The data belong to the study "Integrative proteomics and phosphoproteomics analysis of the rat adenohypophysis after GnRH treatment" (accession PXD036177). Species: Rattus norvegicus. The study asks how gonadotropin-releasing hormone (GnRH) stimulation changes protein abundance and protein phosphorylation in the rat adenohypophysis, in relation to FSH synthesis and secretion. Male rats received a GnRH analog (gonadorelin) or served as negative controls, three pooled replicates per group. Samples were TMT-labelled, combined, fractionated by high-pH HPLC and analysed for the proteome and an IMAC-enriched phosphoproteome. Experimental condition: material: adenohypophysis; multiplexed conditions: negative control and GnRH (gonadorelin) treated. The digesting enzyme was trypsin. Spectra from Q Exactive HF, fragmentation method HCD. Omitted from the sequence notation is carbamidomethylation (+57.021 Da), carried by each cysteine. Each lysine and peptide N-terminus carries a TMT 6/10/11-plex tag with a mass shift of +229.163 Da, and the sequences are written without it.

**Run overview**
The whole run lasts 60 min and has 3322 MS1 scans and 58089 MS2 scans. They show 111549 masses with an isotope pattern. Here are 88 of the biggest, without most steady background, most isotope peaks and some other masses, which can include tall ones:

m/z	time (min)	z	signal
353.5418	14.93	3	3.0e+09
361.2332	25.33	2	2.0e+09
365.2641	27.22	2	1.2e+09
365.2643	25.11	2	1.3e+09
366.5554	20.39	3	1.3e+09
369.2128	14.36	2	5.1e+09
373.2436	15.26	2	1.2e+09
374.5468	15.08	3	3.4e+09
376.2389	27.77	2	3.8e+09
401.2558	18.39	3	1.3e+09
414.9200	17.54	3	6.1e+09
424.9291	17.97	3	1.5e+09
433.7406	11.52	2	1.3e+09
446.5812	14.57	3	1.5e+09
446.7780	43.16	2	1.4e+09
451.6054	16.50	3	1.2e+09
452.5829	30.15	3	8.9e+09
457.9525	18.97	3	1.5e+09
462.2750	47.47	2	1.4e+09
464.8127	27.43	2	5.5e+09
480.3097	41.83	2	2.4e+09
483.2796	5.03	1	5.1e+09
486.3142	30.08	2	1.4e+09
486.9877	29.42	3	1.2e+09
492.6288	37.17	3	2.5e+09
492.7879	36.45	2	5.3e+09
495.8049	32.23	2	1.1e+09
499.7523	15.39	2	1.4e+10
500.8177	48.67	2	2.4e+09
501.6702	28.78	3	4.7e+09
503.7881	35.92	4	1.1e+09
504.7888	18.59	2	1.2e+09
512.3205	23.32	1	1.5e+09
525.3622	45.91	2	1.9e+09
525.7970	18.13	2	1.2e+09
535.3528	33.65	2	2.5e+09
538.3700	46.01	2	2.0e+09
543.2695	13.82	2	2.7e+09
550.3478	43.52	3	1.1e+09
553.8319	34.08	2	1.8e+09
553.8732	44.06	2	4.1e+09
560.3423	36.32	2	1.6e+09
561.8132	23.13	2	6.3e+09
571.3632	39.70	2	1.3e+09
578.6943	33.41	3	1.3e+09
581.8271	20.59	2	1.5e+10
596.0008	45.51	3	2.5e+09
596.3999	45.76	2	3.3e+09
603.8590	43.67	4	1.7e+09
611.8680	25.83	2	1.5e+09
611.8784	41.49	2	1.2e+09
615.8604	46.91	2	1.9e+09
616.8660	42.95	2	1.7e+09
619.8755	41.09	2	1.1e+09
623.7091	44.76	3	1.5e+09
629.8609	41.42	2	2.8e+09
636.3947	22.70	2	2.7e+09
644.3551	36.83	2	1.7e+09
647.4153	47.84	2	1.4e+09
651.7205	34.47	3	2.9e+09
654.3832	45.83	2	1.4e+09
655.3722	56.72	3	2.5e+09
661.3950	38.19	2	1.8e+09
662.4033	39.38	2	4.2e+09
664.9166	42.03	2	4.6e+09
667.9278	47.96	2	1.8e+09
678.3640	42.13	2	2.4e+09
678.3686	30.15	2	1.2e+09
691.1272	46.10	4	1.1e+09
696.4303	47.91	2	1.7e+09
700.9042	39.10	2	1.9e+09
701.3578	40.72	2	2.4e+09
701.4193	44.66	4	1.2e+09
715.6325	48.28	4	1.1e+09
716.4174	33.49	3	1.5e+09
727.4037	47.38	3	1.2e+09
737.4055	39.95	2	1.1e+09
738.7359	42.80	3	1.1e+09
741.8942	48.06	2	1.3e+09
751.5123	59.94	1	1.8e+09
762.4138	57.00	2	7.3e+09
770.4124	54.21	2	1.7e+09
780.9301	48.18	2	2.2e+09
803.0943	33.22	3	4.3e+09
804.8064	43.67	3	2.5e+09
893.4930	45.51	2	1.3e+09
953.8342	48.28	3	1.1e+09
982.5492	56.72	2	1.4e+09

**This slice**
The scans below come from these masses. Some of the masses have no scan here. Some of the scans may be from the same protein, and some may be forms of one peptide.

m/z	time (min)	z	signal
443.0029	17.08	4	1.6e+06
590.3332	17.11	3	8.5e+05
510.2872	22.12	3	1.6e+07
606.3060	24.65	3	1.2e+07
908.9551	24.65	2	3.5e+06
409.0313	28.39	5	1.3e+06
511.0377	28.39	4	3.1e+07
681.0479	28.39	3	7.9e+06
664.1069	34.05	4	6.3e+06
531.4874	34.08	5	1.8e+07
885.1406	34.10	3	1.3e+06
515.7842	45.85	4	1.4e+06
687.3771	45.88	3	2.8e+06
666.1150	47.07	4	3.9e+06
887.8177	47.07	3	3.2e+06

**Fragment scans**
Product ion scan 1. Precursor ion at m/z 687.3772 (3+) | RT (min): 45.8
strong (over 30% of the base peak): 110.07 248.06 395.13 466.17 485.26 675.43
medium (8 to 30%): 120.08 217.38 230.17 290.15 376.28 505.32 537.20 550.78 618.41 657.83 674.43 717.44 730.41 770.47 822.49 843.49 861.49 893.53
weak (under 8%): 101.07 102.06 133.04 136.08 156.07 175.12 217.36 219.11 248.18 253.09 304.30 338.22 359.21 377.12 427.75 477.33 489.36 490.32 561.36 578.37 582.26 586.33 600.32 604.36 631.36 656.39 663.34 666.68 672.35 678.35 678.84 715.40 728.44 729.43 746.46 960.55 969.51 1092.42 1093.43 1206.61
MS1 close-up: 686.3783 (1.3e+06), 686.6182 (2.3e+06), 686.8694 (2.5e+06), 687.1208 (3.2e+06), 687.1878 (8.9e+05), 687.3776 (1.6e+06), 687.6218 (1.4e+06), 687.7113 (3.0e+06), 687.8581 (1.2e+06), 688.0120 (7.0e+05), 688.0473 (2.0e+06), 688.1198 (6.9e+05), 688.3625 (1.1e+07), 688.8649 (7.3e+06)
Top candidate: VTSSLHDMVDQLEK - 0.99
Protein: NBAS subunit of NRZ tethering complex (Nbas, F1M0U5)
Peak identities: 101.07 imm(Q); 102.06 imm(E); 110.07 imm(H); 230.17 whole tag; 376.28 y1; 427.75 b6²⁺; 485.26 b7²⁺; 505.32 y2; 550.78 b8²⁺; 586.33 b4-H2O; 600.32 b9²⁺; 604.36 b4; 618.41 y3; 657.83 b10²⁺; 663.34 y9-H2O²⁺; 672.35 y9²⁺; 717.44 b5; 728.44 y4-H2O; 729.43 y4-NH3; 746.46 y4; 843.49 y5-H2O; 861.49 y5; 960.55 y6; 969.51 b7; 1206.61 y8

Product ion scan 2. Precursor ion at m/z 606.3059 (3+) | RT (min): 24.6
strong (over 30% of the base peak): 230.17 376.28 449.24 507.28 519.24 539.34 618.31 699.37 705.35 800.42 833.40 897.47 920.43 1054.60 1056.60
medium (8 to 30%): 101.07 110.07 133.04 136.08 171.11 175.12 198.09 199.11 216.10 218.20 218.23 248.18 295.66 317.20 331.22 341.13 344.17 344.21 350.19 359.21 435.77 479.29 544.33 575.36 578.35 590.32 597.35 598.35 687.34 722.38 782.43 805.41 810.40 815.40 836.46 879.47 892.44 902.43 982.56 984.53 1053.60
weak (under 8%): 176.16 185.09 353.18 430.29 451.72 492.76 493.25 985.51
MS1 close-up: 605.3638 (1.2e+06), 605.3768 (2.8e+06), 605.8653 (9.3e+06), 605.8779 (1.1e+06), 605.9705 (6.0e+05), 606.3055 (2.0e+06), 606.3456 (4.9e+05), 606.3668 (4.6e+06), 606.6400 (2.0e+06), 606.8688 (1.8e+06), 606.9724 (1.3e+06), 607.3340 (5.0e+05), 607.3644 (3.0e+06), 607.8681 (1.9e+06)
Top candidate: ECVSQSPTCYK - 0.99
Protein: NBAS subunit of NRZ tethering complex (Nbas, F1M0U5)
Peak identities: 101.07 imm(Q); 133.04 imm(C(cam)); 136.08 imm(Y); 171.11 int. PT-CO; 185.09 int. SP; 198.09 int. SQ-H2O; 199.11 int. PT; 216.10 int. SQ; 230.17 whole tag; 331.22 a1; 350.19 y3²⁺; 359.21 b1; 376.28 y1; 449.24 y5²⁺; 492.76 y6²⁺; 519.24 b2; 539.34 y2; 590.32 a3; 618.31 b3; 687.34 b4-H2O; 699.37 y3; 705.35 b4; 800.42 y4; 805.41 a5; 815.40 b5-H2O; 833.40 b5; 879.47 y5-H2O; 892.44 a6; 897.47 y5; 902.43 b6-H2O; 920.43 b6

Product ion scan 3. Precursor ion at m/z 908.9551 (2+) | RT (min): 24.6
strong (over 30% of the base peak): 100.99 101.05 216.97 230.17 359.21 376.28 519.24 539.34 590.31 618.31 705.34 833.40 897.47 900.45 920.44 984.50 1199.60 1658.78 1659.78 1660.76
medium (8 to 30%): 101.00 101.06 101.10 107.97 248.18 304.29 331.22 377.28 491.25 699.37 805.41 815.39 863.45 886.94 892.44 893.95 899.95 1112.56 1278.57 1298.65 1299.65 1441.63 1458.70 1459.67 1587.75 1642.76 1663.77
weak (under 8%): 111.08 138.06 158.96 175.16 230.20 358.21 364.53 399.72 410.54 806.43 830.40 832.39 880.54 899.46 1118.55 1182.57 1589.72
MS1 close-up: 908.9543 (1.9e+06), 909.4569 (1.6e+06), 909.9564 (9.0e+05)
Same neutral mass as scan 2, in a different charge state and at about the same time. Recurring here: that scan's b3, b4, b5, b6, y1, y2, y3 and y5.
Top candidate: ECVSQSPTCYK - 0.99
Protein: NBAS subunit of NRZ tethering complex (Nbas, F1M0U5)
Peak identities: 230.17 whole tag; 331.22 a1; 359.21 b1; 376.28 y1; 491.25 a2; 519.24 b2; 539.34 y2; 590.31 a3; 618.31 b3; 699.37 y3; 705.34 b4; 805.41 a5; 815.39 b5-H2O; 833.40 b5; 892.44 a6; 897.47 y5; 899.95 p-H2O²⁺; 900.45 p-NH3²⁺; 920.44 b6; 984.50 y6; 1112.56 y7; 1118.55 b8; 1182.57 y8-NH3; 1199.60 y8; 1278.57 b9; 1298.65 y9; 1299.65 y9 M+1; 1441.63 b10; 1458.70 y10

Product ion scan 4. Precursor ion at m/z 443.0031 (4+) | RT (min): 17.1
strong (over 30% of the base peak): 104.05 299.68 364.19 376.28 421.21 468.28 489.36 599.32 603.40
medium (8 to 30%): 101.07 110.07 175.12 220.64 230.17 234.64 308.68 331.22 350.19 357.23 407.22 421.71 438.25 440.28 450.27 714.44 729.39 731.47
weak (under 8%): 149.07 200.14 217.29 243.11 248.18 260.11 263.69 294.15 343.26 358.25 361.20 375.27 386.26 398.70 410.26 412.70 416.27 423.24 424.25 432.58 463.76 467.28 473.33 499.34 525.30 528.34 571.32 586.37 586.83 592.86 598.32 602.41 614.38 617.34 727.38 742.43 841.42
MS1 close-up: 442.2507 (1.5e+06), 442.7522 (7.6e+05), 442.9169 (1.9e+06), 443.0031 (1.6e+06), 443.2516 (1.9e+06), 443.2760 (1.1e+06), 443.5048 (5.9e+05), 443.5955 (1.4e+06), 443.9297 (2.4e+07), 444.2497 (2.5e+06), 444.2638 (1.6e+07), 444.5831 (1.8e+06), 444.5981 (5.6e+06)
Top candidate: KQPSVGESHWR - 0.90
Protein: NBAS subunit of NRZ tethering complex (Nbas, F1M0U5)
Peak identities: 101.07 imm(Q); 110.07 imm(H); 175.12 y1; 230.17 whole tag; 358.25 b2²⁺; 361.20 y2; 528.34 b6²⁺; 592.86 b7²⁺

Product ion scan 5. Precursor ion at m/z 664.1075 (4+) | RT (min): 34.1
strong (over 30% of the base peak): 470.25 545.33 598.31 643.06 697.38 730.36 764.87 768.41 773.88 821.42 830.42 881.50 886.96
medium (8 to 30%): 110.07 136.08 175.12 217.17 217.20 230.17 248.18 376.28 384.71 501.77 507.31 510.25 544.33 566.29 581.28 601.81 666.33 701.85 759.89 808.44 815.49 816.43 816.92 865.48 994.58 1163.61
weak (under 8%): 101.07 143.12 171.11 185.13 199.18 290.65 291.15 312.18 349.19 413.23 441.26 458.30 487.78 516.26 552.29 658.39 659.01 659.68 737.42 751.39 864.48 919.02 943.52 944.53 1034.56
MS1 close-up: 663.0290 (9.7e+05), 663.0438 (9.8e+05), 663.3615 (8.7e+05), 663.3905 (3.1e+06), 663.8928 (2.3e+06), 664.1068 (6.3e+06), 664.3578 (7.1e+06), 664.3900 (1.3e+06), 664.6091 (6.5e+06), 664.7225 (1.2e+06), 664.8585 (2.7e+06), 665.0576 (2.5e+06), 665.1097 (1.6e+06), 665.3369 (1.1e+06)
Top candidate: HLQEAGHEAEAGSLLLAVQGTHR - 0.99
Protein: NBAS subunit of NRZ tethering complex (Nbas, F1M0U5)
Peak identities: 101.07 imm(Q); 110.07 imm(H); 143.12 int. AV-CO; 171.11 int. AV; 175.12 y1; 185.13 int. LA; 230.17 whole tag; 290.65 y5-H2O²⁺; 291.15 y5-NH3²⁺; 312.18 y2; 349.19 y6²⁺; 384.71 y7²⁺; 413.23 y3; 441.26 y8²⁺; 470.25 y4; 501.77 b7²⁺; 516.26 b13³⁺; 545.33 y10-H2O²⁺; 566.29 b8²⁺; 581.28 y5-NH3; 598.31 y5; 601.81 b9²⁺; 666.33 b10²⁺; 697.38 y6; 701.85 b11²⁺; 730.36 b12²⁺; 737.42 b4; 751.39 y7-NH3; 764.87 b13-H2O²⁺; 768.41 y7; 773.88 b13²⁺; 808.44 b5; 821.42 b14-H2O²⁺; 830.42 b14²⁺; 864.48 y8-NH3; 865.48 b6; 881.50 y8; 886.96 b15²⁺; 943.52 b16²⁺; 994.58 y9

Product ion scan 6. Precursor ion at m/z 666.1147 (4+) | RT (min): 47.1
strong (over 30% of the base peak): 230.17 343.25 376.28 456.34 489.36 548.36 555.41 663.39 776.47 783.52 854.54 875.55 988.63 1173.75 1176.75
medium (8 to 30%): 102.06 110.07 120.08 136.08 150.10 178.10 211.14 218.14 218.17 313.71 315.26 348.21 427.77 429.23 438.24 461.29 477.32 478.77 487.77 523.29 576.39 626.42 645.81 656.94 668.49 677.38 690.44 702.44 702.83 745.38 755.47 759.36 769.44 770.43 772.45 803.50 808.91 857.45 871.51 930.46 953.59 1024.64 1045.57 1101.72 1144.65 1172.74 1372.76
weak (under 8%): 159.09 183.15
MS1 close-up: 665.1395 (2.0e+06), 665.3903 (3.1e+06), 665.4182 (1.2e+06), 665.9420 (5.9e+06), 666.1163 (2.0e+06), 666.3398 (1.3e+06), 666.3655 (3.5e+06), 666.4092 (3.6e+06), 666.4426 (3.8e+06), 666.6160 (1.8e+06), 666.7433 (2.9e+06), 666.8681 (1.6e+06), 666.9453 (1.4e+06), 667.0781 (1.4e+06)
Top candidate: GREENISCDNLVLEINSLK - 0.99
Protein: Translation initiation factor eIF2B subunit epsilon (Eif2b5, Q64350)
Peak identities: 102.06 imm(E); 230.17 whole tag; 376.28 y1; 489.36 y2; 576.39 y3; 645.81 b9²⁺; 690.44 y4; 702.83 b10²⁺; 759.36 b11²⁺; 808.91 b12²⁺; 1045.57 y16²⁺
Further peaks fit a co-eluting peptide: LLVLDATK [z=2] - 456.34 b2; 548.36 y3; 555.41 b3; 663.39 y4; 668.49 b4; 776.47 y5; 783.52 b5; 988.63 y7

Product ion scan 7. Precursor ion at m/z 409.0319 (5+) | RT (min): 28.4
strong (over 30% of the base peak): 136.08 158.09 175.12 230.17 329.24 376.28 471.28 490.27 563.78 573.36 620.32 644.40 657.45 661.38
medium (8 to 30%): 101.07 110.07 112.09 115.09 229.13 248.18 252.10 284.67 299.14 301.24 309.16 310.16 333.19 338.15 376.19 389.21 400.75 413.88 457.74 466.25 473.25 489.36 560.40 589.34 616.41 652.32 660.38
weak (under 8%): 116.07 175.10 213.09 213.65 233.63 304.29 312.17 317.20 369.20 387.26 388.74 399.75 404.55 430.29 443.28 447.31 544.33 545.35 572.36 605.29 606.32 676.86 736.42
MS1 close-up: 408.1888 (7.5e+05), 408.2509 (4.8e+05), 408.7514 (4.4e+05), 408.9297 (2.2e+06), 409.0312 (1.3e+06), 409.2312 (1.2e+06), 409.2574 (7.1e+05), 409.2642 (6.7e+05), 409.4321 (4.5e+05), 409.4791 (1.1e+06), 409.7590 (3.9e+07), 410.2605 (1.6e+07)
Top candidate: FREDHPDLIQNAK - 0.99
Protein: Nucleolar transcription factor 1 (Ubtf, P25977)
Peak identities: 101.07 imm(Q); 110.07 imm(H); 112.09 imm(R-NH3); 230.17 whole tag; 376.19 b7³⁺; 376.28 y1; 389.21 b4²⁺; 413.88 b8³⁺; 430.29 y2-NH3; 447.31 y2; 457.74 b5²⁺; 544.33 y3-NH3; 563.78 b7²⁺; 620.32 b8²⁺; 676.86 b9²⁺
Further peaks fit a co-eluting peptide: SPGPPALK [z=3] - 471.28 b3; 489.36 y2; 560.40 y3; 657.45 y4; 736.42 b6

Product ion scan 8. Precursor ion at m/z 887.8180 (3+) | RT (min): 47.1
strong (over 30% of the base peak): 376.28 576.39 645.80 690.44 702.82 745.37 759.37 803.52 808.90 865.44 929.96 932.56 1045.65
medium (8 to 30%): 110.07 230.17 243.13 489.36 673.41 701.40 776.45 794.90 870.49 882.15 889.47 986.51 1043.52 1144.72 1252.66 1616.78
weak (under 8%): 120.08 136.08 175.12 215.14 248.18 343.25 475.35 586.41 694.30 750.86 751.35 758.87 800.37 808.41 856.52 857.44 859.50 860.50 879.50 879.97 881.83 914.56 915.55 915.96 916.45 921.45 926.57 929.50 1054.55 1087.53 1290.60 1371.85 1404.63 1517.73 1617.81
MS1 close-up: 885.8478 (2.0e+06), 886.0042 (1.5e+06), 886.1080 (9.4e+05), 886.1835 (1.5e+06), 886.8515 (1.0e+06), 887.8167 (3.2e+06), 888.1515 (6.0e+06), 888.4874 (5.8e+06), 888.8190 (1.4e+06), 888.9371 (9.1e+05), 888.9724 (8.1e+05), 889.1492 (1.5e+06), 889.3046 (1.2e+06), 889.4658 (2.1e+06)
The same neutral mass as scan 6, in a different charge state and at about the same time. Shared peaks include that scan's b9²⁺, b10²⁺, b11²⁺, b12²⁺, y1, y2, y3 and y4.
Top candidate: GREENISCDNLVLEINSLK - 0.99
Protein: Translation initiation factor eIF2B subunit epsilon (Eif2b5, Q64350)
Peak identities: 215.14 int. LE-CO; 230.17 whole tag; 243.13 int. LE; 376.28 y1; 489.36 y2; 576.39 y3; 645.80 b9²⁺; 673.41 y4-NH3; 690.44 y4; 694.30 b10-NH3²⁺; 702.82 b10²⁺; 750.86 b11-NH3²⁺; 759.37 b11²⁺; 803.52 y5; 808.90 b12²⁺; 865.44 b13²⁺; 882.15 p-NH3³⁺; 921.45 b14-NH3²⁺; 929.96 b14²⁺; 932.56 y6; 986.51 b15²⁺; 1043.52 b16²⁺; 1045.65 y7; 1144.72 y8; 1290.60 b9; 1371.85 y10; 1404.63 b10; 1517.73 b11; 1616.78 b12

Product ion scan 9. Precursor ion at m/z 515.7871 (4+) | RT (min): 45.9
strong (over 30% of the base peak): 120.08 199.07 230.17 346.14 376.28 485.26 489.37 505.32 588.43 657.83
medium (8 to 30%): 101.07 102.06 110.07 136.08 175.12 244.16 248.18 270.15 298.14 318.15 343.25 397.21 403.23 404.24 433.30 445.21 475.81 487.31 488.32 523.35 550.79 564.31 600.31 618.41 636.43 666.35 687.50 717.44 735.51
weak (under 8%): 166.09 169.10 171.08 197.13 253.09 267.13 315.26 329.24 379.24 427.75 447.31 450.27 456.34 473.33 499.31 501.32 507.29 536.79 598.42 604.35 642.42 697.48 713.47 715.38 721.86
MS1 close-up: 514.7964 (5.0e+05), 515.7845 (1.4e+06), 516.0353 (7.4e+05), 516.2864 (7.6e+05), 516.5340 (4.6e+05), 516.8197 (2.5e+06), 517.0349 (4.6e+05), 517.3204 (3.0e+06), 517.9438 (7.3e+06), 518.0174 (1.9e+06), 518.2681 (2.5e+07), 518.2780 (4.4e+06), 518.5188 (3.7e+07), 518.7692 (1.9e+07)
The same neutral mass as scan 1, at another charge and at about the same time. Recurring here: that scan's b6²⁺, b7²⁺, b8²⁺, b9²⁺, b10²⁺, y1, y2 and y3.
Top candidate: VTSSLHDMVDQLEK - 0.90
Protein: NBAS subunit of NRZ tethering complex (Nbas, F1M0U5)
Peak identities: 101.07 imm(Q); 102.06 imm(E); 110.07 imm(H); 230.17 whole tag; 244.16 y2-H2O²⁺; 329.24 b1; 346.14 int. DMV; 376.28 y1; 427.75 b6²⁺; 485.26 b7²⁺; 487.31 y2-H2O; 499.31 b3-H2O; 505.32 y2; 550.79 b8²⁺; 600.31 b9²⁺; 604.35 b4; 618.41 y3; 657.83 b10²⁺; 717.44 b5; 721.86 b11²⁺

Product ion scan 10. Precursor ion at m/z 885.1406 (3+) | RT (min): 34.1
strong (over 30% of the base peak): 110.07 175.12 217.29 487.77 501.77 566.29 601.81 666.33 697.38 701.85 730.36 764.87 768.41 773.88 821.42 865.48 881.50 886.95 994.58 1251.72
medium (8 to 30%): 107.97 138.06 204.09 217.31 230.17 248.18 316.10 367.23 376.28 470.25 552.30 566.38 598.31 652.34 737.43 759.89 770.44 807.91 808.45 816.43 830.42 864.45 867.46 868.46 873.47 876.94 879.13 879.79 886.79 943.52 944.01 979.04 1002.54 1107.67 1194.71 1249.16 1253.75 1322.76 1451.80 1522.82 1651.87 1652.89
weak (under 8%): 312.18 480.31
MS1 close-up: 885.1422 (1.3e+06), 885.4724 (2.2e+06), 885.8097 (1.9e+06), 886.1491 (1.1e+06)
Same neutral mass as scan 5, at another charge and at about the same time. Shared peaks include that scan's y1, y2, y4, y5, y6, y7, y8 and y9.
Top candidate: HLQEAGHEAEAGSLLLAVQGTHR - 0.99
Protein: NBAS subunit of NRZ tethering complex (Nbas, F1M0U5)
Peak identities: 110.07 imm(H); 175.12 y1; 230.17 whole tag; 312.18 y2; 367.23 b1; 470.25 y4; 480.31 b2; 501.77 b7²⁺; 566.29 b8²⁺; 598.31 y5; 601.81 b9²⁺; 666.33 b10²⁺; 697.38 y6; 701.85 b11²⁺; 730.36 b12²⁺; 737.43 b4; 764.87 b13-H2O²⁺; 768.41 y7; 773.88 b13²⁺; 808.45 b5; 821.42 b14-H2O²⁺; 830.42 b14²⁺; 865.48 b6; 879.13 p-H2O³⁺; 881.50 y8; 886.95 b15²⁺; 943.52 b16²⁺; 979.04 b17²⁺; 994.58 y9; 1002.54 b7; 1107.67 y10; 1194.71 y11; 1251.72 y12; 1322.76 y13; 1451.80 y14; 1522.82 y15; 1651.87 y16; 1652.89 y16 M+1

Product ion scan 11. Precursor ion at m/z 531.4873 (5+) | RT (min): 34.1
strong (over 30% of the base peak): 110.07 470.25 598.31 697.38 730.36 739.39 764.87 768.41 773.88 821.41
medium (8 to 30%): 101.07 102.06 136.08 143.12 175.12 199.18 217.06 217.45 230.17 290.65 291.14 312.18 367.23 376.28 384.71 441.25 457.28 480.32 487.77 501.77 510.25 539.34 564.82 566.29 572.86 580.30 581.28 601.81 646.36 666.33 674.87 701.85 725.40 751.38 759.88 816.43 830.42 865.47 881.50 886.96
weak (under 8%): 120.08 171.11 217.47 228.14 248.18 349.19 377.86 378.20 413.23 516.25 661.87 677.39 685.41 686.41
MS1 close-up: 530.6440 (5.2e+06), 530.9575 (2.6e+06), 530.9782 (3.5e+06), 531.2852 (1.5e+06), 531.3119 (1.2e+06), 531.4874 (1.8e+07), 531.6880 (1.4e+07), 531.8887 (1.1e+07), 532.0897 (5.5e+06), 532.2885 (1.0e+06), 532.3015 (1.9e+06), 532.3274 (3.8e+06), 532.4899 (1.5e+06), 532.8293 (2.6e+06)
The same neutral mass as scan 10, in a different charge state and at about the same time. The peaks in common include scan 10's b15²⁺, y1, y2, y4, y5, y6, y7 and y8.
Top candidate: HLQEAGHEAEAGSLLLAVQGTHR - 0.99
Protein: NBAS subunit of NRZ tethering complex (Nbas, F1M0U5)
Peak identities: 101.07 imm(Q); 102.06 imm(E); 110.07 imm(H); 143.12 int. AV-CO; 171.11 int. AV; 175.12 y1; 228.14 int. VQ; 230.17 whole tag; 290.65 y5-H2O²⁺; 291.14 y5-NH3²⁺; 312.18 y2; 349.19 y6²⁺; 367.23 b1; 377.86 b8³⁺; 378.20 b8³⁺ M+1; 384.71 y7²⁺; 413.23 y3; 441.25 y8²⁺; 470.25 y4; 480.32 b2; 501.77 b7²⁺; 516.25 b13³⁺; 566.29 b8²⁺; 580.30 y5-H2O; 581.28 y5-NH3; 598.31 y5; 601.81 b9²⁺; 666.33 b10²⁺; 697.38 y6; 701.85 b11²⁺; 730.36 b12²⁺; 751.38 y7-NH3; 764.87 b13-H2O²⁺; 768.41 y7; 773.88 b13²⁺; 821.41 b14-H2O²⁺; 830.42 b14²⁺; 865.47 b6; 881.50 y8; 886.96 b15²⁺

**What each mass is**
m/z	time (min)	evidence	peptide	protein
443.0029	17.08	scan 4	KQPSVGESHWR	Nbas
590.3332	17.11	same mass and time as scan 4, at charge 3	KQPSVGESHWR	Nbas
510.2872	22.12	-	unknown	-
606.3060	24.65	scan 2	ECVSQSPTCYK	Nbas
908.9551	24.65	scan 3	ECVSQSPTCYK	Nbas
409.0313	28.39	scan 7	FREDHPDLIQNAK	Ubtf
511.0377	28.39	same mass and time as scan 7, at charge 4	FREDHPDLIQNAK	Ubtf
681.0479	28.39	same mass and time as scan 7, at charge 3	FREDHPDLIQNAK	Ubtf
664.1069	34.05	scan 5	HLQEAGHEAEAGSLLLAVQGTHR	Nbas
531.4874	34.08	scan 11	HLQEAGHEAEAGSLLLAVQGTHR	Nbas
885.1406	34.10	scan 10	HLQEAGHEAEAGSLLLAVQGTHR	Nbas
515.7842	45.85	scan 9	VTSSLHDMVDQLEK	Nbas
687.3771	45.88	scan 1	VTSSLHDMVDQLEK	Nbas
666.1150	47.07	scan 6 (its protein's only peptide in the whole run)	GREENISCDNLVLEINSLK	Eif2b5 (rests on one peptide)
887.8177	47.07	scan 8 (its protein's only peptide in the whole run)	GREENISCDNLVLEINSLK	Eif2b5 (rests on one peptide)

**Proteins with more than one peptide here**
- Scans 1, 2, 3, 4, 5, 9, 10 and 11: 4 peptides of NBAS subunit of NRZ tethering complex (Nbas, F1M0U5). These scans cover residues 1063-1076, 1120-1130, 1281-1291 and 2355-2377 of its 2393 residues.